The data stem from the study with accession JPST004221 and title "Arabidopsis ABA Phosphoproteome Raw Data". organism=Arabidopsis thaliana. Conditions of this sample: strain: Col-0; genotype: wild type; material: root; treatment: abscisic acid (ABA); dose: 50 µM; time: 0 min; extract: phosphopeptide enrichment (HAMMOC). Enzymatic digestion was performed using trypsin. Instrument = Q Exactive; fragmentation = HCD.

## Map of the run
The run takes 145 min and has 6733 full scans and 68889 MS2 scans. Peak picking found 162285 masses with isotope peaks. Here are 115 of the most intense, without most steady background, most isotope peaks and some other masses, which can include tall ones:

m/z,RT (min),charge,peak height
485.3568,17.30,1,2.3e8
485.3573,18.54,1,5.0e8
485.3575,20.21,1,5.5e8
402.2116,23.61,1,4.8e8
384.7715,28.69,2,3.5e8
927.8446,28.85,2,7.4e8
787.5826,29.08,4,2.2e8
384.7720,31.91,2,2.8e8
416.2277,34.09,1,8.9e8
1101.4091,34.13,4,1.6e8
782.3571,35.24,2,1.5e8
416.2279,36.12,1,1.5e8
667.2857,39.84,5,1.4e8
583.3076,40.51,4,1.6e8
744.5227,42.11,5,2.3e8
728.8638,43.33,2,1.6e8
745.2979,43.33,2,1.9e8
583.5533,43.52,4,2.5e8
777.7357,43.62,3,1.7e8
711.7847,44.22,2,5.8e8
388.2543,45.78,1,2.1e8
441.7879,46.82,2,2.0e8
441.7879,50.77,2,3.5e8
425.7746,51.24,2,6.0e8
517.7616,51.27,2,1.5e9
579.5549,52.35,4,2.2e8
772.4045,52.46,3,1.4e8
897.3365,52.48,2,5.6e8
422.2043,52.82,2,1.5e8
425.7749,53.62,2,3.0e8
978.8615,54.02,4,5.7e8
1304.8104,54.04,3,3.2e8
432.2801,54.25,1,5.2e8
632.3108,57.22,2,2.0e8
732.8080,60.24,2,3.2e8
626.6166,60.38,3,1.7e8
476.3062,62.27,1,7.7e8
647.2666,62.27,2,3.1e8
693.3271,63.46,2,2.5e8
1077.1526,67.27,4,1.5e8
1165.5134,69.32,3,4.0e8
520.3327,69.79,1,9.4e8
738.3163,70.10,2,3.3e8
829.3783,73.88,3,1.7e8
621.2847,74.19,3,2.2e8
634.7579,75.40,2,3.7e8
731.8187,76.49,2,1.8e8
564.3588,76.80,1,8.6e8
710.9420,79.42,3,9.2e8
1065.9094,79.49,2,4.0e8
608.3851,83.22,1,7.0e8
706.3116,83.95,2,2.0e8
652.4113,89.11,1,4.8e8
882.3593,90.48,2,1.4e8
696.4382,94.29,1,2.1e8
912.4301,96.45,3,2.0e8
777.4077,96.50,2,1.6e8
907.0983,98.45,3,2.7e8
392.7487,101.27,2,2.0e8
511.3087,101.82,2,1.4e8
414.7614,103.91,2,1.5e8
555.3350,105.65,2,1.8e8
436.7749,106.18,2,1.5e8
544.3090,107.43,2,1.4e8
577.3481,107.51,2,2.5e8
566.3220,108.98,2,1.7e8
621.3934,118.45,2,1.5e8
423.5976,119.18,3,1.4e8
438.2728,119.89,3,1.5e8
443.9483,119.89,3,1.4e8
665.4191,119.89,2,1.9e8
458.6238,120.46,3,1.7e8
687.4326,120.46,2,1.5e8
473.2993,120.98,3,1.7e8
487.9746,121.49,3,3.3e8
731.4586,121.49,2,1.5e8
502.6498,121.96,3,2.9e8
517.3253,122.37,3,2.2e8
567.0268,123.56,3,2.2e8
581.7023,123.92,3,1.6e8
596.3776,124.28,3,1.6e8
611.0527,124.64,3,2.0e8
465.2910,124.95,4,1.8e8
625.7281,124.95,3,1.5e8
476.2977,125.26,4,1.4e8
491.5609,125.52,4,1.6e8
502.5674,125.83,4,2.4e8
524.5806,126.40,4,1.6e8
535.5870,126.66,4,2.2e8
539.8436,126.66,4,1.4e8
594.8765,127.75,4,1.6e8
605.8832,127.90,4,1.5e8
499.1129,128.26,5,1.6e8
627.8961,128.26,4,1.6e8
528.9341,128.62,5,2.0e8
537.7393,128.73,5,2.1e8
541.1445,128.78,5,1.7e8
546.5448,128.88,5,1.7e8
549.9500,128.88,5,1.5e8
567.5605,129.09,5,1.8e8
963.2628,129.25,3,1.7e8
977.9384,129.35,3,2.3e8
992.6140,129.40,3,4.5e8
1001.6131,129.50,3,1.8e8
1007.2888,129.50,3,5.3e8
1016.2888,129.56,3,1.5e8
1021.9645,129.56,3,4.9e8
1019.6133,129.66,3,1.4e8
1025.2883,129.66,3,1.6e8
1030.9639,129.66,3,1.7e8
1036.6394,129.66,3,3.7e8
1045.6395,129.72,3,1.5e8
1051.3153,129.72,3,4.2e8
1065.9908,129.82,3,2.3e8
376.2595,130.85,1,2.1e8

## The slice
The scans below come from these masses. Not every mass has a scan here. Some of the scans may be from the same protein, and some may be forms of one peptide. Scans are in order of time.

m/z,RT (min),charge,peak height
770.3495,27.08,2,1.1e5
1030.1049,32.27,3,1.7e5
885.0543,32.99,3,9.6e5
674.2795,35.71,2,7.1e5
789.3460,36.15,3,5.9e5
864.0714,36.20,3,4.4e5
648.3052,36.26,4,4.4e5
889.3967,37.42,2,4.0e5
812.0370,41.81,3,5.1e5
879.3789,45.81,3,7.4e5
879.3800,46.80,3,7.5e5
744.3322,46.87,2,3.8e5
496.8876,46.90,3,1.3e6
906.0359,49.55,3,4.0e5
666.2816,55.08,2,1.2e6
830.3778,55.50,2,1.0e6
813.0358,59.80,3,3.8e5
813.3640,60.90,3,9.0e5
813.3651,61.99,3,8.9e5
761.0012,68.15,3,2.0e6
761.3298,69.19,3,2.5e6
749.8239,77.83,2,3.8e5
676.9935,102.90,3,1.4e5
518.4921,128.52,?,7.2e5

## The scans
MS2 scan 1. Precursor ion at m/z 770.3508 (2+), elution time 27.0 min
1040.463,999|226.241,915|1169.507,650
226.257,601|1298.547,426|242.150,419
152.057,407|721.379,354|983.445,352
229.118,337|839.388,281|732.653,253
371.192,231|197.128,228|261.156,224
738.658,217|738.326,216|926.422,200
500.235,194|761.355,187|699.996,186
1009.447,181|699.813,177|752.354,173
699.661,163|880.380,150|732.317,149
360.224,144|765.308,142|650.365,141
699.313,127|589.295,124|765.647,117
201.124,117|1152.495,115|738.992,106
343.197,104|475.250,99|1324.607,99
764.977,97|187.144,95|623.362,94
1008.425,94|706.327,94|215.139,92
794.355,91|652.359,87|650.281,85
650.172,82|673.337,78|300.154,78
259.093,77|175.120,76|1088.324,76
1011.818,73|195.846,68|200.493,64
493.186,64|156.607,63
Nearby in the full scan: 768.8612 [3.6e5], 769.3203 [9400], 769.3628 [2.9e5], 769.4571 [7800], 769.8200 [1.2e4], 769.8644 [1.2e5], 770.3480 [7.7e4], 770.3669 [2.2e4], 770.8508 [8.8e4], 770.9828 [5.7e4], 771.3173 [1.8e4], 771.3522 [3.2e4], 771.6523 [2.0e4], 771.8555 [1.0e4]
Matches:
1) AAVEEGGSSYNDVNK 99%
From: UDP-glycosyltransferase 73B4 (UGT73B4, Q7Y232) (or a close relative)
Assigned peaks: 261.156 y2 | 360.224 y3 | 475.250 y4 | 589.295 y5 | 752.354 y6 | 839.388 y7 | 926.422 y8 | 983.445 y9 | 1040.463 y10 | 1169.507 y11 | 1298.547 y12 | 699.313 y13++ | 242.150 b3 | 371.192 b4 | 500.235 b5 | 343.197 y3-NH3 | 201.124 int VE-CO | 229.118 int VE | 259.093 int EE | 300.154 int AVE | 699.813 y13++ iso1

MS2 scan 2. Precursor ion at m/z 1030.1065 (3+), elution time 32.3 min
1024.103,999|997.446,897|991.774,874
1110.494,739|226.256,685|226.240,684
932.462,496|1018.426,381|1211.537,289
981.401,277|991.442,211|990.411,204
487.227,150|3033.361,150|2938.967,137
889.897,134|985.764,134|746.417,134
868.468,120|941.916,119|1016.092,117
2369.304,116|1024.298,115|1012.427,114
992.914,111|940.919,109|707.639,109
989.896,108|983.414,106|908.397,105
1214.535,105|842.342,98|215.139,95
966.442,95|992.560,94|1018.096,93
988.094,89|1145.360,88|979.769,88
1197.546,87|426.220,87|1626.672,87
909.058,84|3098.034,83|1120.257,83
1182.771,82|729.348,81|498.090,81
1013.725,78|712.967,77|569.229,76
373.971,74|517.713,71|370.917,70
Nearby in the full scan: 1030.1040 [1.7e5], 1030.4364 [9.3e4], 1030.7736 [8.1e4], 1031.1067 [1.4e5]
Matches:
1) ENSRPS(+79.97)TASVSDVSENHTPETNNEHNR 25%
2) ENSRPSTAS(+79.97)VSDVSENHTPETNNEHNR 15%
3) ENSRPST(+79.97)ASVSDVSENHTPETNNEHNR 10%
These differ only in where the modification sits.
From: E3 ubiquitin-protein ligase RHF2A (RHF2A, Q9ZT42), if the peptide is right
Assigned peaks (first sequence): 426.220 y3 | 1110.494 y9 | 1211.537 y10 | 990.411 y17++ | 487.227 b4 | 1626.672 b15 | 989.896 b18++ | 940.919 b18-H3PO4++ | 981.401 b18-NH3++ | 997.446 precursor-H3PO4+++ | 1024.103 precursor-H2O+++

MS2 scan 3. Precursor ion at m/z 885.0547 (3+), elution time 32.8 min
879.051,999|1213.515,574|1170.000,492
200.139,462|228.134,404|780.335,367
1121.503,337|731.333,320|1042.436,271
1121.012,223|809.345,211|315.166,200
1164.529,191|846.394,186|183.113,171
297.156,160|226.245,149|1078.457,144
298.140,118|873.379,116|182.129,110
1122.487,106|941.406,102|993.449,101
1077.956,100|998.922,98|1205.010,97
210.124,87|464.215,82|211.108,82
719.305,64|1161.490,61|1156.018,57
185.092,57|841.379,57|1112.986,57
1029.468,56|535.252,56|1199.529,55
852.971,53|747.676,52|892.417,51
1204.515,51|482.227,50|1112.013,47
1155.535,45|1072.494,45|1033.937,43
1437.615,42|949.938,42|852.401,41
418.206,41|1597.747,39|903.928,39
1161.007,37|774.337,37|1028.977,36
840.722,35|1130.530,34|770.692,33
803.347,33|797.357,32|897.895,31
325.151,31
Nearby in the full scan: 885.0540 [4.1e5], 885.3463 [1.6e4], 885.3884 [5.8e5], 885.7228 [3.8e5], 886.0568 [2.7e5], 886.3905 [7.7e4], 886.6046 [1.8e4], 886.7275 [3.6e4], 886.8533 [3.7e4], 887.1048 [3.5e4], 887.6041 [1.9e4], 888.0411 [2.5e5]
Matches:
1) QVSPSASDSNSRPLNQSS(+79.97)PSEQDR 75%
2) QVSPSASDSNSRPLNQS(+79.97)SPSEQDR 25%
These differ only in where the modification sits.
From: E3 ubiquitin-protein ligase RHF2A (RHF2A, Q9ZT42)
Assigned peaks (first sequence): 418.206 y3 | 731.333 y6 | 1437.615 y12 | 719.305 y12++ | 797.357 y13++ | 897.895 y15++ | 941.406 y16++ | 998.922 y17++ | 1042.436 y18++ | 1077.956 y19++ | 1170.000 y21++ | 780.335 y21+++ | 1213.515 y22++ | 809.345 y22+++ | 228.134 b2 | 315.166 b3 | 892.417 y16-H3PO4++ | 949.938 y17-H3PO4++ | 993.449 y18-H3PO4++ | 1028.977 y19-H3PO4++ | 1072.494 y20-H3PO4++ | 1121.012 y21-H3PO4++ | 1161.490 y21-NH3++ | 1164.529 y22-H3PO4++ | 1204.515 y22-H2O++ | 1205.010 y22-NH3++ | 210.124 b2-H2O | 211.108 b2-NH3 | 297.156 b3-H2O | 298.140 b3-NH3 | 482.227 b5-NH3 | 1199.529 b12-NH3 | 200.139 a2 | 852.401 precursor-H3PO4+++ | 879.051 precursor-H2O+++ | 185.092 int SP | 1078.457 y19++ iso1

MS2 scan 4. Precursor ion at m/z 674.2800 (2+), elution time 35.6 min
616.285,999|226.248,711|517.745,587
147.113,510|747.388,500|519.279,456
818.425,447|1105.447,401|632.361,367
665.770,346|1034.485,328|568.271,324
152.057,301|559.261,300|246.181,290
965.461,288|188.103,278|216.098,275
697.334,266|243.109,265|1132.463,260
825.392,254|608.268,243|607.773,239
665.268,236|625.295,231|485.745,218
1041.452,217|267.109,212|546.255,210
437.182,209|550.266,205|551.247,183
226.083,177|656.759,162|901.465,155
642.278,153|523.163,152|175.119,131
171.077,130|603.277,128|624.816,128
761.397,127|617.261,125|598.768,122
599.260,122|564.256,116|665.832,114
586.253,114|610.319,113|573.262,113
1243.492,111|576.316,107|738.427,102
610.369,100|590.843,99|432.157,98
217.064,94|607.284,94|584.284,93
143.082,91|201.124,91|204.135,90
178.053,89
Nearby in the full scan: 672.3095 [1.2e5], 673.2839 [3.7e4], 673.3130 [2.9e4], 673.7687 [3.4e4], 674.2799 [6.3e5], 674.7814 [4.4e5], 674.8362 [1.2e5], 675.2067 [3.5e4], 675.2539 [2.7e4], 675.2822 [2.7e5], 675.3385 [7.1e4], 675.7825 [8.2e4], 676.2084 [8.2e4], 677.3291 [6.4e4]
Matches:
1) NTS(+79.97)M(+15.99)ADLGSEVK 99%
From: E3 ubiquitin-protein ligase RHF2A (RHF2A, Q9ZT42)
Assigned peaks: 147.113 y1 | 246.181 y2 | 519.279 y5 | 632.361 y6 | 747.388 y7 | 818.425 y8 | 965.461 y9 | 1132.463 y10 | 617.261 y11++ | 216.098 b2 | 901.465 y9-CH4SO | 1034.485 y10-H3PO4 | 517.745 y10-H3PO4++ | 568.271 y11-H3PO4++ | 432.157 b4-H3PO4 | 188.103 a2 | 625.295 precursor-H3PO4++ | 642.278 precursor-CH4SO++ | 665.268 precursor-H2O++ | 665.770 precursor-NH3++

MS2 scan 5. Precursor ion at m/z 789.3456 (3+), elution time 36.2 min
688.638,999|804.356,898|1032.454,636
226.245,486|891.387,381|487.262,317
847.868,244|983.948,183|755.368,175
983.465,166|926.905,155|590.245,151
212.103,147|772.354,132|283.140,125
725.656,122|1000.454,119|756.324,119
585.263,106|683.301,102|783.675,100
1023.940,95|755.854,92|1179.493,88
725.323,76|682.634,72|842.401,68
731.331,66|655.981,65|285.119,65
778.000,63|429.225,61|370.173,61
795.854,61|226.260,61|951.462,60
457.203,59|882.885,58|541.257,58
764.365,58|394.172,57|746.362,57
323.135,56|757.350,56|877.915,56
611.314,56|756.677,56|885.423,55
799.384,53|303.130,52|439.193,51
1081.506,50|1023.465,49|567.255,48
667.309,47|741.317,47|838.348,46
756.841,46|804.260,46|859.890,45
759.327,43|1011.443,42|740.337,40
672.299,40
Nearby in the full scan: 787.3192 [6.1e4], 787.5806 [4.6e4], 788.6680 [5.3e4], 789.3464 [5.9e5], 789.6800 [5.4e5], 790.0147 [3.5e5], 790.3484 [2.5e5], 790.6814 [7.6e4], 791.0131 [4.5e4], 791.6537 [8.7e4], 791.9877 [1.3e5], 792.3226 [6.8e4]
Matches:
1) SSQPNASSPPPHPPM(+15.99)PSS(+79.97)PSQR 70%
2) SSQPNASSPPPHPPM(+15.99)PS(+79.97)SPSQR 20%
These differ only in where the modification sits.
From: E3 ubiquitin-protein ligase RHF2A (RHF2A, Q9ZT42)
Assigned peaks (first sequence): 487.262 y4 | 838.348 y7 | 1179.493 y10 | 590.245 y10++ | 804.356 y14++ | 847.868 y15++ | 891.387 y16++ | 926.905 y17++ | 1032.454 y19++ | 688.638 y19+++ | 303.130 b3 | 585.263 b6 | 672.299 b7 | 759.327 b8 | 1081.506 y10-H3PO4 | 541.257 y10-H3PO4++ | 755.368 y14-H3PO4++ | 772.354 y14-CH4SO++ | 842.401 y16-H3PO4++ | 877.915 y17-H3PO4++ | 983.465 y19-H3PO4++ | 1000.454 y19-CH4SO++ | 1023.940 y19-NH3++ | 285.119 b3-H2O | 567.255 b6-H2O | 741.317 b8-H2O | 731.331 a8 | 783.675 precursor-NH3+++ | 212.103 int PN | 283.140 int PNA | 370.173 int PNAS | 429.225 int PPPH | 457.203 int PNASS

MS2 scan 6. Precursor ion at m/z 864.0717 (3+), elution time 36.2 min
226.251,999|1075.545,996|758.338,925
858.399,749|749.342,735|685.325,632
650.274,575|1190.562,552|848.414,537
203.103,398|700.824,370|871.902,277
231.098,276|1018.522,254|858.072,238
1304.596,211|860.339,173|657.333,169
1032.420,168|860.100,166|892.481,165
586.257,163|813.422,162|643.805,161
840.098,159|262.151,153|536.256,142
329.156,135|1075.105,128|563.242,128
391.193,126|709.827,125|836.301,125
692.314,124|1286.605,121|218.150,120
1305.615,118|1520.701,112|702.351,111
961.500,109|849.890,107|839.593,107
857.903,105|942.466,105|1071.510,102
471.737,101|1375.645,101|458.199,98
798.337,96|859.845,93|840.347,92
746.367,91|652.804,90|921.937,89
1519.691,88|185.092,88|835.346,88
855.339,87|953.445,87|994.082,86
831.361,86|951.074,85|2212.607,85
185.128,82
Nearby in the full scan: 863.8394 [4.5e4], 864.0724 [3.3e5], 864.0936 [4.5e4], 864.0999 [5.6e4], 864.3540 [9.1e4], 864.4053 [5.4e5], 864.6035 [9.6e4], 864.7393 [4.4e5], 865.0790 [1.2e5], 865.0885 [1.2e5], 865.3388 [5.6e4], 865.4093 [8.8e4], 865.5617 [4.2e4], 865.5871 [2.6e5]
Matches:
1) RGDEQVKEESGANN(+0.98)GGLVVSGDESR 99%
From: DNA gyrase subunit A, chloroplastic/mitochondrial (GYRA, Q9CAF6)
Assigned peaks: 262.151 y2 | 391.193 y3 | 563.242 y5 | 650.274 y6 | 749.342 y7 | 848.414 y8 | 961.500 y9 | 1018.522 y10 | 1075.545 y11 | 1190.562 y12 | 1304.596 y13 | 652.804 y13++ | 1375.645 y14 | 1519.691 y16 | 953.445 y19++ | 329.156 b3 | 458.199 b4 | 586.257 b5 | 685.325 b6 | 813.422 b7 | 942.466 b8 | 471.737 b8++ | 1071.510 b9 | 536.256 b9++ | 1286.605 b12 | 643.805 b12++ | 700.824 b13++ | 758.338 b14++ | 871.902 b17++ | 692.314 b13-NH3++ | 657.333 a6 | 858.072 precursor-H2O+++ | 858.399 precursor-NH3+++ | 1520.701 y16 iso1

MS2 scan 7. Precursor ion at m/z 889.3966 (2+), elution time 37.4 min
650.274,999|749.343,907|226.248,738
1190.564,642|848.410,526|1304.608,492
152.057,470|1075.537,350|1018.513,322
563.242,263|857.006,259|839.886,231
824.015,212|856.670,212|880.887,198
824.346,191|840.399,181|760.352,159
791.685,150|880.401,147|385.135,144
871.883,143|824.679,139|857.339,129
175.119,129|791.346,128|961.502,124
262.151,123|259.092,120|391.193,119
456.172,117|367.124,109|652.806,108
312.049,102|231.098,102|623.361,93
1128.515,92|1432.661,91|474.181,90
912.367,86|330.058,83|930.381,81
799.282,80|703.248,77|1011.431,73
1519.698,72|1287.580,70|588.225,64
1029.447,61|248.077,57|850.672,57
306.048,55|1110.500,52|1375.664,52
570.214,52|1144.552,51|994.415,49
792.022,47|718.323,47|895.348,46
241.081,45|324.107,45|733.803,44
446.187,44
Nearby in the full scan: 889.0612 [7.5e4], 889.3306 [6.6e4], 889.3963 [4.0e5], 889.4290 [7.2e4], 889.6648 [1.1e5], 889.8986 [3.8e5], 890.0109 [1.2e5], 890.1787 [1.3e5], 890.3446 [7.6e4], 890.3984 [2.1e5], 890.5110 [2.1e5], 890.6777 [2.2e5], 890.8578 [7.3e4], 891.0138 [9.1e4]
Against scan 6, the neutral mass is about 812.41 Da lighter. The peaks in common include that scan's y8, y9, y10, y11, y12, y13, y13++ and y16. Shifted by that mass: that scan's b9 to 259.092 (b2 here), b12 to 474.181 (b5 here).
Matches:
1) EESGANN(+0.98)GGLVVSGDESR 99%
From: DNA gyrase subunit A, chloroplastic/mitochondrial (GYRA, Q9CAF6)
Assigned peaks: 175.119 y1 | 262.151 y2 | 391.193 y3 | 563.242 y5 | 650.274 y6 | 749.343 y7 | 848.410 y8 | 961.502 y9 | 1018.513 y10 | 1075.537 y11 | 1190.564 y12 | 1304.608 y13 | 652.806 y13++ | 1432.661 y15 | 1519.698 y16 | 760.352 y16++ | 259.092 b2 | 474.181 b5 | 588.225 b6 | 703.248 b7 | 930.381 b10 | 1029.447 b11 | 1128.515 b12 | 1287.580 y13-NH3 | 241.081 b2-H2O | 385.135 b4-H2O | 456.172 b5-H2O | 570.214 b6-H2O | 799.282 b9-H2O | 912.367 b10-H2O | 1011.431 b11-H2O | 1110.500 b12-H2O | 231.098 a2 | 446.187 a5 | 880.887 precursor-NH3++

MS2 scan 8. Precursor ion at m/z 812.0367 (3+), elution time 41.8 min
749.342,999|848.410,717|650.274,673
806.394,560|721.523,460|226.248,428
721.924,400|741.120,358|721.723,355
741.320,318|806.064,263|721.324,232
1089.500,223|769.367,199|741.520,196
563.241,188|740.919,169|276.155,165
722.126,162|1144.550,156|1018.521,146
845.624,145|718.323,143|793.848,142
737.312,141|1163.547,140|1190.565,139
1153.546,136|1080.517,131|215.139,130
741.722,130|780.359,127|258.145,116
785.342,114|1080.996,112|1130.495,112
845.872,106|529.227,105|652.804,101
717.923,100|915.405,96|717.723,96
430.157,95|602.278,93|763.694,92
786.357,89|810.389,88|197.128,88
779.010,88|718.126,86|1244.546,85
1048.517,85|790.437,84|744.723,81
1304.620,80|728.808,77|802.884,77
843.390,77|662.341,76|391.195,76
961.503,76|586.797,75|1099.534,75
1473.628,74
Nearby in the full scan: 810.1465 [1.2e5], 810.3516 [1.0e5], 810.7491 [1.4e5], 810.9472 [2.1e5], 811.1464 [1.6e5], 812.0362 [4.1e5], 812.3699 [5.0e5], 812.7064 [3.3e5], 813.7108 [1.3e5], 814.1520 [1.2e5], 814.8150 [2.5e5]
Against scan 6, this peptide measures about 156.11 Da lighter. The peaks in common include that scan's y6, y7, y8, y9, y10, y12, y13 and y13++. Shifted by that mass: scan 6's b5 to 430.157 (b4 here), b6 to 529.227 (b5 here), b8 to 786.357 (b7 here), b9 to 915.405 (b8 here), b12 to 1130.495 (b11 here).
Matches:
1) GDEQVKEESGANN(+0.98)GGLVVSGDESR 95%
From: DNA gyrase subunit A, chloroplastic/mitochondrial (GYRA, Q9CAF6)
Assigned peaks: 391.195 y3 | 563.241 y5 | 650.274 y6 | 749.342 y7 | 848.410 y8 | 961.503 y9 | 1018.521 y10 | 1190.565 y12 | 1304.620 y13 | 652.804 y13++ | 430.157 b4 | 529.227 b5 | 786.357 b7 | 915.405 b8 | 1130.495 b11 | 1244.546 b12 | 1473.628 b15 | 737.312 b15++ | 793.848 b16++ | 843.390 b17++ | 728.808 b15-NH3++ | 785.342 b16-NH3++

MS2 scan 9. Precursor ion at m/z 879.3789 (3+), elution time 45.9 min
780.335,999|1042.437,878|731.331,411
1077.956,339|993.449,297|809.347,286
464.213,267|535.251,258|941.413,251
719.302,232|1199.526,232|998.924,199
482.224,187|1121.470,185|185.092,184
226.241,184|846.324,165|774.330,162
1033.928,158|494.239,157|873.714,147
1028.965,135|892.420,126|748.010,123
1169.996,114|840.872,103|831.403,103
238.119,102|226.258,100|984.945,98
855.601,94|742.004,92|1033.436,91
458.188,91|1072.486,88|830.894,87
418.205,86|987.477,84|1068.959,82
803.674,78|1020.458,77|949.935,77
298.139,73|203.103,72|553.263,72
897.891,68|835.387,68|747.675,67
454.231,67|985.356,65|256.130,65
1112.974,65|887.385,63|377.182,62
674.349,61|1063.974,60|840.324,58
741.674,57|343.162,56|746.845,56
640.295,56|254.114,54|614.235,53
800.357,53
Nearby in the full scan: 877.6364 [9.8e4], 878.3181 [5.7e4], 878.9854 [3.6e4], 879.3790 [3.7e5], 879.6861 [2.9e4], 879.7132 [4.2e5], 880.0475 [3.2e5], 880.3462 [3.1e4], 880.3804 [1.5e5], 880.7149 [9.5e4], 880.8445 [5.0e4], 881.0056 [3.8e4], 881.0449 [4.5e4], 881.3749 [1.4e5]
Matches:
1) (-17.03)-QVSPSASDSNSRPLNQSS(+79.97)PSEQDR 95%
From: E3 ubiquitin-protein ligase RHF2A (RHF2A, Q9ZT42)
Assigned peaks: 418.205 y3 | 731.331 y6 | 985.356 y8 | 614.235 y10++ | 719.302 y12++ | 840.872 y14++ | 897.891 y15++ | 941.413 y16++ | 998.924 y17++ | 1042.437 y18++ | 1077.956 y19++ | 1121.470 y20++ | 1169.996 y21++ | 780.335 y21+++ | 809.347 y22+++ | 298.139 b3 | 482.224 b5 | 553.263 b6 | 640.295 b7 | 1199.526 b12 | 800.357 y7-H3PO4 | 887.385 y8-H3PO4 | 892.420 y16-H3PO4++ | 949.935 y17-H3PO4++ | 993.449 y18-H3PO4++ | 1033.436 y18-H2O++ | 1033.928 y18-NH3++ | 1028.965 y19-H3PO4++ | 1068.959 y19-H2O++ | 1072.486 y20-H3PO4++ | 377.182 b4-H2O | 464.213 b5-H2O | 535.251 b6-H2O | 454.231 a5 | 185.092 int SP | 238.119 int PSA-H2O | 256.130 int PSA | 343.162 int SPSA | 458.188 int PSASD

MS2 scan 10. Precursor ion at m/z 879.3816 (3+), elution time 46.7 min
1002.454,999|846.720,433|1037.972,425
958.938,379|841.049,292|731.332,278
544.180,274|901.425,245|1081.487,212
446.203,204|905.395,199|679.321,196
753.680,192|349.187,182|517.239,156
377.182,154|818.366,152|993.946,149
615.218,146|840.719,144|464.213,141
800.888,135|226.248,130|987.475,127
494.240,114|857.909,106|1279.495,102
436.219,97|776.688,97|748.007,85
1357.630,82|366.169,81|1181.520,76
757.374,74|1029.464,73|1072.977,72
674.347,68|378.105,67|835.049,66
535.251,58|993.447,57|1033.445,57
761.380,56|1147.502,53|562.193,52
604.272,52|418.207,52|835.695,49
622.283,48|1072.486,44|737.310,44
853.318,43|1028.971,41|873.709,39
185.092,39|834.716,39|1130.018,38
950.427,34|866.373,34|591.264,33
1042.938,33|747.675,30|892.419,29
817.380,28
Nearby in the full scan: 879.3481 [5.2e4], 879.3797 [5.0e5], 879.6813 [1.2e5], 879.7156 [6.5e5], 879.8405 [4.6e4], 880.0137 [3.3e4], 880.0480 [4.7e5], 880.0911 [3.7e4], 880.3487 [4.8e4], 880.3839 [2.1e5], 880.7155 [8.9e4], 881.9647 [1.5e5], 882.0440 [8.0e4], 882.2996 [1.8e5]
Matches:
1) (-17.03)-QVS(+79.97)PSASDSNSRPLNQSSPSEQDR 99%
From: E3 ubiquitin-protein ligase RHF2A (RHF2A, Q9ZT42)
Assigned peaks: 418.207 y3 | 731.332 y6 | 366.169 y6++ | 818.366 y7 | 905.395 y8 | 1033.445 y9 | 1147.502 y10 | 1357.630 y12 | 679.321 y12++ | 757.374 y13++ | 800.888 y14++ | 857.909 y15++ | 901.425 y16++ | 958.938 y17++ | 1002.454 y18++ | 1037.972 y19++ | 1081.487 y20++ | 1130.018 y21++ | 753.680 y21+++ | 378.105 b3 | 562.193 b5 | 1279.495 b12 | 866.373 b16++ | 892.419 y16-H2O++ | 950.427 y17-NH3++ | 993.447 y18-H2O++ | 993.946 y18-NH3++ | 1028.971 y19-H2O++ | 1029.464 y19-NH3++ | 1072.486 y20-H2O++ | 1072.977 y20-NH3++ | 377.182 b4-H3PO4 | 464.213 b5-H3PO4 | 544.180 b5-H2O | 535.251 b6-H3PO4 | 615.218 b6-H2O | 622.283 b7-H3PO4 | 737.310 b8-H3PO4 | 1181.520 b12-H3PO4 | 591.264 b12-H3PO4++ | 817.380 b16-H3PO4++ | 846.720 precursor-H3PO4+++ | 873.709 precursor-NH3+++ | 185.092 int PS

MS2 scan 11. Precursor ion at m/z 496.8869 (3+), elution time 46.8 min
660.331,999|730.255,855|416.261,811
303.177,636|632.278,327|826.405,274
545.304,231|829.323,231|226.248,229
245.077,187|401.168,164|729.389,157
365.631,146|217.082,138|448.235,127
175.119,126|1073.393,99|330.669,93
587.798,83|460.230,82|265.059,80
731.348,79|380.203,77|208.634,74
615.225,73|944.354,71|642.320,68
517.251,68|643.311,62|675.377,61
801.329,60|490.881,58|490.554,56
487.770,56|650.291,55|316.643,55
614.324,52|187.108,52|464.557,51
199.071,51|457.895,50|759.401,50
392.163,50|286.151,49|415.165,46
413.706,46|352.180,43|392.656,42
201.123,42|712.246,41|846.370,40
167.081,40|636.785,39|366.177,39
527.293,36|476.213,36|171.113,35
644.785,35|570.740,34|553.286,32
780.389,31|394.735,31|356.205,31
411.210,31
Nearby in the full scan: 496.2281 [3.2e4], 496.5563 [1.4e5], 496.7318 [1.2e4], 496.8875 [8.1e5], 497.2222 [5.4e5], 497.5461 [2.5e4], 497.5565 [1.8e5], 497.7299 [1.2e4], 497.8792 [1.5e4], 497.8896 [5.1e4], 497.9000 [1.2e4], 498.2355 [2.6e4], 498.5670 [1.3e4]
Matches:
1) N(+0.98)TS(+79.97)MADLGSEVKR 70%
From: E3 ubiquitin-protein ligase RHF2A (RHF2A, Q9ZT42), if the peptide is right
Assigned peaks: 175.119 y1 | 675.377 y6 | 394.735 y7++ | 487.770 y9++ | 553.286 y10++ | 636.785 y11++ | 217.082 b2 | 587.798 y11-H3PO4++ | 199.071 b2-H2O | 490.881 precursor-H2O+++

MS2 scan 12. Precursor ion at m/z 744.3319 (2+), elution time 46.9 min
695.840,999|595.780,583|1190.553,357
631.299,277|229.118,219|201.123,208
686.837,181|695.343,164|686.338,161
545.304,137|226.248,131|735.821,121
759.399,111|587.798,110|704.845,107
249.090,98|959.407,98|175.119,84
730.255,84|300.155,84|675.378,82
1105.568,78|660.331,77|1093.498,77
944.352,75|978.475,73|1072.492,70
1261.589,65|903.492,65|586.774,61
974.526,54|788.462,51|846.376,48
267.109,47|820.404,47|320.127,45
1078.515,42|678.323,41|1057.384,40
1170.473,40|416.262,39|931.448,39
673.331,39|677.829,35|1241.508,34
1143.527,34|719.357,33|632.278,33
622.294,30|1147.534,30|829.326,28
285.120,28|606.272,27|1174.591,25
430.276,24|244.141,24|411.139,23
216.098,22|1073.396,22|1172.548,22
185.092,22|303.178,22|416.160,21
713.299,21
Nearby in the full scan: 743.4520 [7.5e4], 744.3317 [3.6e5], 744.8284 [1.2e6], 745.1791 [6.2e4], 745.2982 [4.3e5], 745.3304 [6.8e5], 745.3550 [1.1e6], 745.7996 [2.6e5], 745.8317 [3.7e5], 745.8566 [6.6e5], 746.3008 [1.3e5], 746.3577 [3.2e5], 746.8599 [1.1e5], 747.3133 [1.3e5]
Matches:
1) NTS(+79.97)MADLGSEVKR 90%
From: E3 ubiquitin-protein ligase RHF2A (RHF2A, Q9ZT42)
Assigned peaks: 175.119 y1 | 675.378 y6 | 788.462 y7 | 903.492 y8 | 974.526 y9 | 1105.568 y10 | 216.098 b2 | 1174.591 y11-H3PO4 | 587.798 y11-H3PO4++ | 285.120 b3-H3PO4 | 416.160 b4-H3PO4 | 695.343 precursor-H3PO4++ | 735.821 precursor-NH3++

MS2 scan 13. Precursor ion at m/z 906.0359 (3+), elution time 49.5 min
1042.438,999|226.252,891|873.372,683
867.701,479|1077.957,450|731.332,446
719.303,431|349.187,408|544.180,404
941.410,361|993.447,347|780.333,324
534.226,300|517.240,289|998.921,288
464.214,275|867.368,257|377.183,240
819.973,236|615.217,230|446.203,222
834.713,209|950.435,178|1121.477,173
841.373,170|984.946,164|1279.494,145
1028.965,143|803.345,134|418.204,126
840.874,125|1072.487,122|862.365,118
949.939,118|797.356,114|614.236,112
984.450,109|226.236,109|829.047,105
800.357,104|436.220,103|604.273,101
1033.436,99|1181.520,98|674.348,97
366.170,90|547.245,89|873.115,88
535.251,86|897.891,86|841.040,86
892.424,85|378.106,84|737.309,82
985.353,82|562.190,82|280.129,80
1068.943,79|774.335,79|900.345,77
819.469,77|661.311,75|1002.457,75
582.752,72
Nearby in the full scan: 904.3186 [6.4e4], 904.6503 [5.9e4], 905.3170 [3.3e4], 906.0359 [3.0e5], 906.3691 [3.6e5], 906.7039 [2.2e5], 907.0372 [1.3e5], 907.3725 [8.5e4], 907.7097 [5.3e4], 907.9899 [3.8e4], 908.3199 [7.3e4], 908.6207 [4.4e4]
Against scan 10, this peptide measures about 79.96 Da heavier. Recurring here: scan 10's b3, b5, b12, y3, y6 and y6++. Shifted by that mass, divided by the ion's charge: that scan's y8 to 985.353, y12++ to 719.303, y13++ to 797.356, y14++ to 840.874, y15++ to 897.891.
Matches:
1) (-17.03)-QVS(+79.97)PSASDSNSRPLNQSS(+79.97)PSEQDR 90%
2) (-17.03)-QVS(+79.97)PSASDSNSRPLNQS(+79.97)SPSEQDR 10%
These differ only in where the modification sits.
From: E3 ubiquitin-protein ligase RHF2A (RHF2A, Q9ZT42)
Assigned peaks (first sequence): 418.204 y3 | 547.245 y4 | 731.332 y6 | 366.170 y6++ | 985.353 y8 | 614.236 y10++ | 719.303 y12++ | 797.356 y13++ | 840.874 y14++ | 897.891 y15++ | 941.410 y16++ | 998.921 y17++ | 1042.438 y18++ | 1077.957 y19++ | 1121.477 y20++ | 780.333 y21+++ | 378.106 b3 | 562.190 b5 | 1279.494 b12 | 800.357 y7-H3PO4 | 892.424 y16-H3PO4++ | 949.939 y17-H3PO4++ | 993.447 y18-H3PO4++ | 1033.436 y18-H2O++ | 1028.965 y19-H3PO4++ | 1068.943 y19-H2O++ | 1072.487 y20-H3PO4++ | 280.129 b3-H3PO4 | 377.183 b4-H3PO4 | 464.214 b5-H3PO4 | 544.180 b5-H2O | 535.251 b6-H3PO4 | 615.217 b6-H2O | 737.309 b8-H3PO4 | 1181.520 b12-H3PO4 | 873.372 precursor-H3PO4+++ | 841.373 y14++ iso1 | 950.435 y17-H3PO4++ iso1

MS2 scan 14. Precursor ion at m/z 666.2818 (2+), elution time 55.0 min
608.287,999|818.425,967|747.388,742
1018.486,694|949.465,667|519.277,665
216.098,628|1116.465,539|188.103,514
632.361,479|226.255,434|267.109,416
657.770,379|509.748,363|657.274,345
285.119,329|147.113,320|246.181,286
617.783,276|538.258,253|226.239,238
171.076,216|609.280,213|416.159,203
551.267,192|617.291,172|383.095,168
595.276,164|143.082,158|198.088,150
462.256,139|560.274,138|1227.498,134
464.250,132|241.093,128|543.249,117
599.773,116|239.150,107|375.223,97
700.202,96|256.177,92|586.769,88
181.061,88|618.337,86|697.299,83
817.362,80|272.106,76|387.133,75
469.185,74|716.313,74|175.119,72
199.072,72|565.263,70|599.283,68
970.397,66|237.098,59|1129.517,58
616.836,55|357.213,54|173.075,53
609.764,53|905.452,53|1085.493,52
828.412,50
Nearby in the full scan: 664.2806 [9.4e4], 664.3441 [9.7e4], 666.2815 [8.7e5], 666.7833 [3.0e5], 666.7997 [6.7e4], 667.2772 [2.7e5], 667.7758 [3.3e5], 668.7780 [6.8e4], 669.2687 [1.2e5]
Against scan 4, this peptide measures about 16.00 Da lighter. Shared peaks include that scan's b2, y1, y2, y5, y6, y7 and y8. Moved by the same mass: that scan's y9 to 949.465, y10 to 1116.465.
Matches:
1) NTS(+79.97)MADLGSEVK 99%
From: E3 ubiquitin-protein ligase RHF2A (RHF2A, Q9ZT42)
Assigned peaks: 147.113 y1 | 246.181 y2 | 375.223 y3 | 462.256 y4 | 519.277 y5 | 632.361 y6 | 747.388 y7 | 818.425 y8 | 949.465 y9 | 1116.465 y10 | 216.098 b2 | 383.095 b3 | 700.202 b6 | 357.213 y3-H2O | 1018.486 y10-H3PO4 | 509.748 y10-H3PO4++ | 560.274 y11-H3PO4++ | 198.088 b2-H2O | 199.072 b2-NH3 | 285.119 b3-H3PO4 | 416.159 b4-H3PO4 | 188.103 a2 | 617.291 precursor-H3PO4++ | 657.274 precursor-H2O++ | 657.770 precursor-NH3++

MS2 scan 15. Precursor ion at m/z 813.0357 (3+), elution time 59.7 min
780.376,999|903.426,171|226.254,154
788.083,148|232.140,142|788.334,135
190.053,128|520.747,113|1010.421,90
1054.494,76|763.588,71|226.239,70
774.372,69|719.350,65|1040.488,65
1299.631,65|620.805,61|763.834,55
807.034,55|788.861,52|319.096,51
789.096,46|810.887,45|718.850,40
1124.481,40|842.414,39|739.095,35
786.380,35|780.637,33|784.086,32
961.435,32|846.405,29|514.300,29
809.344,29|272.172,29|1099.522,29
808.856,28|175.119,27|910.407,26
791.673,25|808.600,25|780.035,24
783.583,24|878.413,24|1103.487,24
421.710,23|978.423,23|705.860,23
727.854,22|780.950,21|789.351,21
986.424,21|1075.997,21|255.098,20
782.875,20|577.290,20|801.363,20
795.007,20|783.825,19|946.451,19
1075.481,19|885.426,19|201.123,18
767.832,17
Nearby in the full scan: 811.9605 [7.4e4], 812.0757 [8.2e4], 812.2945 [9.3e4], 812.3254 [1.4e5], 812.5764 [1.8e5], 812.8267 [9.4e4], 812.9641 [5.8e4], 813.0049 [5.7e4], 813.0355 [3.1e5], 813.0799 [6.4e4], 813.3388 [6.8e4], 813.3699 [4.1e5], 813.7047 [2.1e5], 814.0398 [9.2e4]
Matches:
1) RSGFPSSPS(+79.97)VDSLHGASNGVADGR 90%
From: Vacuolar protein-sorting-associated protein 33 homolog (VPS33, Q94KJ7)
Assigned peaks: 175.119 y1 | 232.140 y2 | 846.405 y9 | 903.426 y10 | 1040.488 y11 | 520.747 y11++ | 577.290 y12++ | 620.805 y13++ | 727.854 y15++ | 719.350 b7 | 767.832 b14++ | 1103.487 b22++ | 810.887 y17-H3PO4++ | 946.451 y20-H3PO4++ | 986.424 y20-H2O++ | 885.426 b9-H3PO4 | 1099.522 b11-H3PO4 | 1299.631 b13-H3PO4 | 718.850 b14-H3PO4++ | 782.875 b16-H3PO4++ | 1054.494 b22-H3PO4++ | 780.376 precursor-H3PO4+++ | 807.034 precursor-H2O+++ | 201.123 int SL

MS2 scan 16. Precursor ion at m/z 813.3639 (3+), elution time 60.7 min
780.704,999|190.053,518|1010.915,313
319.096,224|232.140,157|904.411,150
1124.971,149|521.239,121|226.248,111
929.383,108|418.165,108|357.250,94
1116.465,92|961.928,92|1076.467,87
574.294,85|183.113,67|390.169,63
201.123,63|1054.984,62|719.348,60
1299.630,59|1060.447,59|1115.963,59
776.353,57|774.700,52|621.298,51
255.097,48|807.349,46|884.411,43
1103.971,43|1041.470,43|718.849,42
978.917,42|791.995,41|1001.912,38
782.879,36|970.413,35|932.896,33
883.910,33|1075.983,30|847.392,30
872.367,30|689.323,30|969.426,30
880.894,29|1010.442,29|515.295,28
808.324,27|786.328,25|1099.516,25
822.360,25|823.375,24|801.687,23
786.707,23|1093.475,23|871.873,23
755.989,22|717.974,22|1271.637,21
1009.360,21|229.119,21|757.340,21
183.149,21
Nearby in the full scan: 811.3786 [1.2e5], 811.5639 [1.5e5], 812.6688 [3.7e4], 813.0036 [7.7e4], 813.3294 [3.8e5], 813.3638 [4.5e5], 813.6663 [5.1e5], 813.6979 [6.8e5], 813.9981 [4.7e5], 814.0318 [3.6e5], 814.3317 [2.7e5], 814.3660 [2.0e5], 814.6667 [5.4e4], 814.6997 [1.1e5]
Against scan 15, the neutral mass is about 0.98 Da heavier. Recurring here: scan 15's b7 and y2. Moved by the same mass, divided by the ion's charge: that scan's b22++ to 1103.971, y9 to 847.392, y10 to 904.411, y11 to 1041.470, y11++ to 521.239.
Matches:
1) RSGFPSSPS(+79.97)VDSLHGASN(+0.98)GVADGR 90%
From: Vacuolar protein-sorting-associated protein 33 homolog (VPS33, Q94KJ7)
Assigned peaks: 232.140 y2 | 574.294 y6 | 689.323 y7 | 776.353 y8 | 847.392 y9 | 904.411 y10 | 1041.470 y11 | 521.239 y11++ | 621.298 y13++ | 719.348 b7 | 932.896 b18++ | 1103.971 b22++ | 1099.516 b11-H3PO4 | 1299.630 b13-H3PO4 | 718.849 b14-H3PO4++ | 782.879 b16-H3PO4++ | 883.910 b18-H3PO4++ | 1054.984 b22-H3PO4++ | 780.704 precursor-H3PO4+++ | 183.113 int SL-H2O | 201.123 int SL | 884.411 b18-H3PO4++ iso1

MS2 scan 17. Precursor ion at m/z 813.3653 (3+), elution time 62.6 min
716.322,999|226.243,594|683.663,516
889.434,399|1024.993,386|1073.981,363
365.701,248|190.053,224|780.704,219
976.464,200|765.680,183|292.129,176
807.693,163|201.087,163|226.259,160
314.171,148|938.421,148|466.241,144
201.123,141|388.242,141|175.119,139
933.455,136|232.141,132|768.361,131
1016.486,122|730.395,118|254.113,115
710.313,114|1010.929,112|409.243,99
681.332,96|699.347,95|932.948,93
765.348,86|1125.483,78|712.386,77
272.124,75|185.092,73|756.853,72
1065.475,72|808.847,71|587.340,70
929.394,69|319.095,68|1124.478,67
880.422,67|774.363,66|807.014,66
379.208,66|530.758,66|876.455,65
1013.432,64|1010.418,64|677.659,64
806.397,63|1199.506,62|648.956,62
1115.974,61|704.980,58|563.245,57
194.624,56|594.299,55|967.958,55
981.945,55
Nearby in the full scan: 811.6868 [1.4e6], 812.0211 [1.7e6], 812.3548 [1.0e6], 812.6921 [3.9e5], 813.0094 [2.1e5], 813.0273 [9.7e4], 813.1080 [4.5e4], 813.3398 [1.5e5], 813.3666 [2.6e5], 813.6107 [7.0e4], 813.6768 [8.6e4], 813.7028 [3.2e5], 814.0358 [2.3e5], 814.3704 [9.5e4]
Matches:
1) SGFPSSPSVDS(+79.97)LHGASN(+0.98)GVADGRR 55%
From: Vacuolar protein-sorting-associated protein 33 homolog (VPS33, Q94KJ7), if the peptide is right
Assigned peaks: 175.119 y1 | 388.242 y3 | 194.624 y3++ | 730.395 y7 | 365.701 y7++ | 530.758 y11++ | 938.421 y18++ | 981.945 y19++ | 1073.981 y21++ | 716.322 y21+++ | 765.348 y22+++ | 292.129 b3 | 563.245 b6 | 712.386 y7-H2O | 889.434 y18-H3PO4++ | 932.948 y19-H3PO4++ | 976.464 y20-H3PO4++ | 1024.993 y21-H3PO4++ | 1065.475 y21-NH3++ | 780.704 precursor-H3PO4+++ | 807.693 precursor-NH3+++ | 254.113 int PSS-H2O | 272.124 int PSS | 379.208 int LHGA | 765.680 y22+++ iso1 | 933.455 y19-H3PO4++ iso1

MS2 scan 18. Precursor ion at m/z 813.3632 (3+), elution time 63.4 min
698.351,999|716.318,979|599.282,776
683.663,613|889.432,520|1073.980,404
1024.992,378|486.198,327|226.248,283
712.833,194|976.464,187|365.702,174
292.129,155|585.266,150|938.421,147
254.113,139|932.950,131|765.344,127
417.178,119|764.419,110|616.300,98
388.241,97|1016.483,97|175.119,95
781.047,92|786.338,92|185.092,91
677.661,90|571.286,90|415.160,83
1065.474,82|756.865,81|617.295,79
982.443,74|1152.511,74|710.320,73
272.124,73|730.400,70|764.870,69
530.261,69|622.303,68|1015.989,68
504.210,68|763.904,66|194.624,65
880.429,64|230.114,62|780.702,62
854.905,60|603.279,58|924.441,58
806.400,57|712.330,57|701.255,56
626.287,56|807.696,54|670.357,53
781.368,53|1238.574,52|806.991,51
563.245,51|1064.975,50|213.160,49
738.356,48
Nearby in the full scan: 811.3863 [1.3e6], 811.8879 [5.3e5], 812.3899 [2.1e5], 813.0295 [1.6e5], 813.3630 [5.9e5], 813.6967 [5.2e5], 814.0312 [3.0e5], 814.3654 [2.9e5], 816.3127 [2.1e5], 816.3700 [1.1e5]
Matches:
1) SGFPSSPSVDS(+79.97)LHGASN(+0.98)GVADGRR 45%
From: Vacuolar protein-sorting-associated protein 33 homolog (VPS33, Q94KJ7), if the peptide is right
Assigned peaks: 175.119 y1 | 388.241 y3 | 194.624 y3++ | 730.400 y7 | 365.702 y7++ | 938.421 y18++ | 1073.980 y21++ | 716.318 y21+++ | 765.344 y22+++ | 292.129 b3 | 563.245 b6 | 889.432 y18-H3PO4++ | 932.950 y19-H3PO4++ | 976.464 y20-H3PO4++ | 1024.992 y21-H3PO4++ | 1064.975 y21-H2O++ | 1065.474 y21-NH3++ | 780.702 precursor-H3PO4+++ | 254.113 int PSS-H2O | 272.124 int PSS

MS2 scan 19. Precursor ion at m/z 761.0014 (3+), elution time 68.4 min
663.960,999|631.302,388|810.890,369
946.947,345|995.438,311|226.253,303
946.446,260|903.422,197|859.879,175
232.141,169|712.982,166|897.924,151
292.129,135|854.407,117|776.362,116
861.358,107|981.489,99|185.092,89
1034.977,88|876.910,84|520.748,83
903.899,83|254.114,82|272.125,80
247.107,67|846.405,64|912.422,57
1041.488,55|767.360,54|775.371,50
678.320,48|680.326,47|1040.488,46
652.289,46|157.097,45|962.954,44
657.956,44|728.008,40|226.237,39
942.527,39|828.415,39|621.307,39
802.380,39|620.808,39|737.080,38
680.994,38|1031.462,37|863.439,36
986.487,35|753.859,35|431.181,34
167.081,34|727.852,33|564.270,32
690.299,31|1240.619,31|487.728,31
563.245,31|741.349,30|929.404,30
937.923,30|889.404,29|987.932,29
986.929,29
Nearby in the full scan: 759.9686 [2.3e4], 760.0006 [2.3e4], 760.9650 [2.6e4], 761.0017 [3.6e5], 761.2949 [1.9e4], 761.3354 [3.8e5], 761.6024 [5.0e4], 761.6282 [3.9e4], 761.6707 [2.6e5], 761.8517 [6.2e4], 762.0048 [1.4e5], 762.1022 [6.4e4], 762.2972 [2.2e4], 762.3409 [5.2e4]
Compared with scan 15, this peptide measures about 156.10 Da lighter. Shared peaks include that scan's y2, y9, y10, y11, y11++, y13++ and y15++. Moved by the same mass: scan 15's b7 to 563.245 (b6 here).
Matches:
1) SGFPSSPS(+79.97)VDSLHGASNGVADGR 99%
From: Vacuolar protein-sorting-associated protein 33 homolog (VPS33, Q94KJ7)
Assigned peaks: 232.141 y2 | 775.371 y8 | 846.405 y9 | 903.422 y10 | 1040.488 y11 | 520.748 y11++ | 620.808 y13++ | 678.320 y14++ | 727.852 y15++ | 859.879 y17++ | 995.438 y20++ | 663.960 y20+++ | 712.982 y21+++ | 292.129 b3 | 563.245 b6 | 810.890 y17-H3PO4++ | 854.407 y18-H3PO4++ | 897.924 y19-H3PO4++ | 946.446 y20-H3PO4++ | 986.929 y20-NH3++ | 254.114 int PSS-H2O | 272.125 int PSS | 621.307 y13++ iso1 | 946.947 y20-H3PO4++ iso1 | 1041.488 y11 iso1

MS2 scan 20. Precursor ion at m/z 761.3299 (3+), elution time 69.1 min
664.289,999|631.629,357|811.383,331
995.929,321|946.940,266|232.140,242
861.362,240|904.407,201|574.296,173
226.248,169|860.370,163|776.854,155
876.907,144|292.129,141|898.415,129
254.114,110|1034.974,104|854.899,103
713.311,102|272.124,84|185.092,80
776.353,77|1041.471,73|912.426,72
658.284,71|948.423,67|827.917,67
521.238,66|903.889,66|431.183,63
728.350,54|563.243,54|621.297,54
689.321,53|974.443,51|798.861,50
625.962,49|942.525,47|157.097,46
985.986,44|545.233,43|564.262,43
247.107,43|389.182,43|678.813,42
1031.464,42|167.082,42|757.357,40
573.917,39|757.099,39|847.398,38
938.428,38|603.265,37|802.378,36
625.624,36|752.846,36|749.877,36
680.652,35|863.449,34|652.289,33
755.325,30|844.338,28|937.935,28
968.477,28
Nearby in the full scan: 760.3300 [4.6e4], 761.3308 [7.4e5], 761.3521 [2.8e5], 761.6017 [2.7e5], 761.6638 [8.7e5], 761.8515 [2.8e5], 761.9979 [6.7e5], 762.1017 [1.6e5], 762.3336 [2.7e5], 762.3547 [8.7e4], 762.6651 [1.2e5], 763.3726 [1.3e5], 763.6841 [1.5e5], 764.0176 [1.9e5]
Relative to scan 19, the neutral mass is about 0.99 Da heavier. The peaks in common include that scan's b3, b6 and y2. Moved by the same mass, divided by the ion's charge: scan 19's y17++ to 860.370, y20++ to 995.929, y20+++ to 664.289, y21+++ to 713.311.
Matches:
1) SGFPSSPSVDSLHGAS(+79.97)N(+0.98)GVADGR 75%
From: Vacuolar protein-sorting-associated protein 33 homolog (VPS33, Q94KJ7), if the peptide is right
Assigned peaks: 232.140 y2 | 574.296 y6 | 689.321 y7 | 860.370 y17++ | 903.889 y18++ | 995.929 y20++ | 664.289 y20+++ | 713.311 y21+++ | 292.129 b3 | 389.182 b4 | 563.243 b6 | 811.383 y17-H3PO4++ | 854.899 y18-H3PO4++ | 898.415 y19-H3PO4++ | 946.940 y20-H3PO4++ | 545.233 b6-H2O | 755.325 precursor-H2O+++ | 254.114 int PSS-H2O | 272.124 int PSS

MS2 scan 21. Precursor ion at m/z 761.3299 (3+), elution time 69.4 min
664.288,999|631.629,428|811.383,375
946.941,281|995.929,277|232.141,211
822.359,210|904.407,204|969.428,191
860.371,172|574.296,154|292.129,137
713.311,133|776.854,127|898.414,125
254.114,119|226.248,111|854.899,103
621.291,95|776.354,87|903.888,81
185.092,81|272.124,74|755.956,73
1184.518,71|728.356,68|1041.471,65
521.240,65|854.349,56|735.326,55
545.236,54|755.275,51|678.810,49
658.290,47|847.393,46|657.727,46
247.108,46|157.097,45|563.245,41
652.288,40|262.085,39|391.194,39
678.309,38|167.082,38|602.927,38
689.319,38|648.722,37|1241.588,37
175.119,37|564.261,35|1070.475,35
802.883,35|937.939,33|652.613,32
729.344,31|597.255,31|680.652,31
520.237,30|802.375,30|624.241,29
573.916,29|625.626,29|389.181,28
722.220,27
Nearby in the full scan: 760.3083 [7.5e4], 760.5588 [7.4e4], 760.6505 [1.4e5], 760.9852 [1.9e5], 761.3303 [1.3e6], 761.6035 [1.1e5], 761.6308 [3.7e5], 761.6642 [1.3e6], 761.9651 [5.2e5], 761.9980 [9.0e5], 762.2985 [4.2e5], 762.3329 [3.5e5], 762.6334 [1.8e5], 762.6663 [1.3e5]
Against scan 19, the neutral mass is about 0.99 Da heavier. Recurring here: that scan's b3, b6 and y2. Moved by the same mass, divided by the ion's charge: that scan's y17++ to 860.371, y20++ to 995.929, y20+++ to 664.288, y21+++ to 713.311.
Matches:
1) SGFPSSPSVDSLHGAS(+79.97)N(+0.98)GVADGR 60%
From: Vacuolar protein-sorting-associated protein 33 homolog (VPS33, Q94KJ7), if the peptide is right
Assigned peaks: 175.119 y1 | 232.141 y2 | 574.296 y6 | 689.319 y7 | 860.371 y17++ | 903.888 y18++ | 995.929 y20++ | 664.288 y20+++ | 713.311 y21+++ | 292.129 b3 | 389.181 b4 | 563.245 b6 | 678.309 b14++ | 811.383 y17-H3PO4++ | 854.899 y18-H3PO4++ | 898.414 y19-H3PO4++ | 946.941 y20-H3PO4++ | 545.236 b6-H2O | 254.114 int PSS-H2O | 272.124 int PSS | 678.810 b14++ iso1

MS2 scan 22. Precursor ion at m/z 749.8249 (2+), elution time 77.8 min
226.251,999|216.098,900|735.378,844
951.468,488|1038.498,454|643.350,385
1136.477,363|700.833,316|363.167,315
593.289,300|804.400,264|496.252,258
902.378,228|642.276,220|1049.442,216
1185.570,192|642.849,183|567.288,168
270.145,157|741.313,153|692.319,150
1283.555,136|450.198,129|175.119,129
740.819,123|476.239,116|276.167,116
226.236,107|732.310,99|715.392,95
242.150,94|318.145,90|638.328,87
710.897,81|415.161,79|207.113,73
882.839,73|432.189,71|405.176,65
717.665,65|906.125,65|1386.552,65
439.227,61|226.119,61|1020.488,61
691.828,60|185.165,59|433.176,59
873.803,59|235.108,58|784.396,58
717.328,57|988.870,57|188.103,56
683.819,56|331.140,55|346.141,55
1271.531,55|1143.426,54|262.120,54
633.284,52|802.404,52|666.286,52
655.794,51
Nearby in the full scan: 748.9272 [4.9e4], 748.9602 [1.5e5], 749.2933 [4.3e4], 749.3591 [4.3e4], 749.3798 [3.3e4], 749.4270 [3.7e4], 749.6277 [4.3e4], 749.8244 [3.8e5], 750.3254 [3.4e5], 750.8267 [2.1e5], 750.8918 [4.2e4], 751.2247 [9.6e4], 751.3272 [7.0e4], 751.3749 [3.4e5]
Matches:
1) TNFSFS(+79.97)PAAGYTR 99%
From: hypothetical protein (AT9943_LOCUS19464, A0A7G2F8E6)
Assigned peaks: 175.119 y1 | 276.167 y2 | 439.227 y3 | 496.252 y4 | 567.288 y5 | 638.328 y6 | 735.378 y7 | 902.378 y8 | 1049.442 y9 | 1136.477 y10 | 1283.555 y11 | 642.276 y11++ | 216.098 b2 | 363.167 b3 | 450.198 b4 | 804.400 y8-H3PO4 | 951.468 y9-H3PO4 | 476.239 y9-H3PO4++ | 1038.498 y10-H3PO4 | 1185.570 y11-H3PO4 | 593.289 y11-H3PO4++ | 346.141 b3-NH3 | 432.189 b4-H2O | 433.176 b4-NH3 | 666.286 b6-H3PO4 | 188.103 a2 | 700.833 precursor-H3PO4++ | 740.819 precursor-H2O++ | 741.313 precursor-NH3++ | 207.113 int FS-CO | 235.108 int FS | 262.120 int NF

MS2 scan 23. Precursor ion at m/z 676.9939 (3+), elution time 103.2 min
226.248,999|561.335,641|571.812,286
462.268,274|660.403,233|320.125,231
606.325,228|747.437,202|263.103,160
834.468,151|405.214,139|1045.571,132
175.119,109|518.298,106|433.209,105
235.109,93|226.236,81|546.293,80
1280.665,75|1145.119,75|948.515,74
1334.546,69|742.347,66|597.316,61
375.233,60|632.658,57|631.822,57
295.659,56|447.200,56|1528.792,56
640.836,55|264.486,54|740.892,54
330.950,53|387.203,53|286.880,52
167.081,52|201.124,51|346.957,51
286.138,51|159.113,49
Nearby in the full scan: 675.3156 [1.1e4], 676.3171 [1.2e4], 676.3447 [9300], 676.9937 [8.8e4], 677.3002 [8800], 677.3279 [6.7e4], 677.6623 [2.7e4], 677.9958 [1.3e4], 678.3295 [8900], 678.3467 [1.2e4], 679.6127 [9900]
Matches:
1) FDGLLSSS(+79.97)PPNSSVVSSLR 95%
From: Uridine/cytidine kinase UKL1, chloroplastic (UKL1, Q9FKS0)
Assigned peaks: 175.119 y1 | 375.233 y3 | 462.268 y4 | 561.335 y5 | 660.403 y6 | 747.437 y7 | 834.468 y8 | 948.515 y9 | 1045.571 y10 | 571.812 y11++ | 742.347 y14++ | 263.103 b2 | 320.125 b3 | 433.209 b4 | 546.293 b5 | 606.325 y12-H3PO4++ | 235.109 a2 | 405.214 a4 | 518.298 a5 | 201.124 int LS | 286.138 int DGL

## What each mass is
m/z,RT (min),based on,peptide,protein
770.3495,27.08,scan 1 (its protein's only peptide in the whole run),AAVEEGGSSYNDVNK,UGT73B4 (or a close relative) (rests on one peptide)
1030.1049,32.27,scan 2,ENSRPS(+79.97)TASVSDVSENHTPETNNEHNR (only a guess),"RHF2A, if the peptide is right"
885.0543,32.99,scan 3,QVSPSASDSNSRPLNQSS(+79.97)PSEQDR (site uncertain),RHF2A
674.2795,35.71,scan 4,NTS(+79.97)M(+15.99)ADLGSEVK,RHF2A
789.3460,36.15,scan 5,SSQPNASSPPPHPPM(+15.99)PSS(+79.97)PSQR (site uncertain),RHF2A
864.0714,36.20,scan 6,RGDEQVKEESGANN(+0.98)GGLVVSGDESR,GYRA
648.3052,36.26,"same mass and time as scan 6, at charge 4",RGDEQVKEESGANN(+0.98)GGLVVSGDESR,GYRA
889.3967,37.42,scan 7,EESGANN(+0.98)GGLVVSGDESR,GYRA
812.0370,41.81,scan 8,GDEQVKEESGANN(+0.98)GGLVVSGDESR,GYRA
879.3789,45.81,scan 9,(-17.03)-QVSPSASDSNSRPLNQSS(+79.97)PSEQDR,RHF2A
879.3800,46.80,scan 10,(-17.03)-QVS(+79.97)PSASDSNSRPLNQSSPSEQDR,RHF2A
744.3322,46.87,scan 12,NTS(+79.97)MADLGSEVKR,RHF2A
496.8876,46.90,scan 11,N(+0.98)TS(+79.97)MADLGSEVKR (uncertain),"RHF2A, if the peptide is right"
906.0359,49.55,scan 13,(-17.03)-QVS(+79.97)PSASDSNSRPLNQSS(+79.97)PSEQDR (site uncertain),RHF2A
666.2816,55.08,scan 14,NTS(+79.97)MADLGSEVK,RHF2A
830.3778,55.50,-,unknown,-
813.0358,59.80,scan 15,RSGFPSSPS(+79.97)VDSLHGASNGVADGR,VPS33
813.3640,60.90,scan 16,RSGFPSSPS(+79.97)VDSLHGASN(+0.98)GVADGR,VPS33
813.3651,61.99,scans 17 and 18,SGFPSSPSVDS(+79.97)LHGASN(+0.98)GVADGRR (uncertain),"VPS33, if the peptide is right"
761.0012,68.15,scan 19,SGFPSSPS(+79.97)VDSLHGASNGVADGR,VPS33
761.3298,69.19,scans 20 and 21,SGFPSSPSVDSLHGAS(+79.97)N(+0.98)GVADGR (uncertain),"VPS33, if the peptide is right"
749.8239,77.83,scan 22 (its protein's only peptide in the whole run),TNFSFS(+79.97)PAAGYTR,hypothetical protein (A0A7G2F8E6) (rests on one peptide)
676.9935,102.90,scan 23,FDGLLSSS(+79.97)PPNSSVVSSLR,UKL1
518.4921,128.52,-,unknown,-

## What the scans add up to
- Scans 3, 4, 5, 9, 10, 12, 13 and 14: 4 peptides of E3 ubiquitin-protein ligase RHF2A (RHF2A, Q9ZT42). These scans cover residues 172-193, 226-249 and 292-304 of its 375 residues. Scans 2 and 11 may belong here too.
- Scans 6, 7 and 8: 3 peptides of DNA gyrase subunit A, chloroplastic/mitochondrial (GYRA, Q9CAF6). These scans cover residues 76-100 of its 950 residues.
- Scans 15, 16 and 19: 2 peptides of Vacuolar protein-sorting-associated protein 33 homolog (VPS33, Q94KJ7). These scans cover residues 514-537 of its 592 residues. Scans 17, 18, 20 and 21 may belong here too.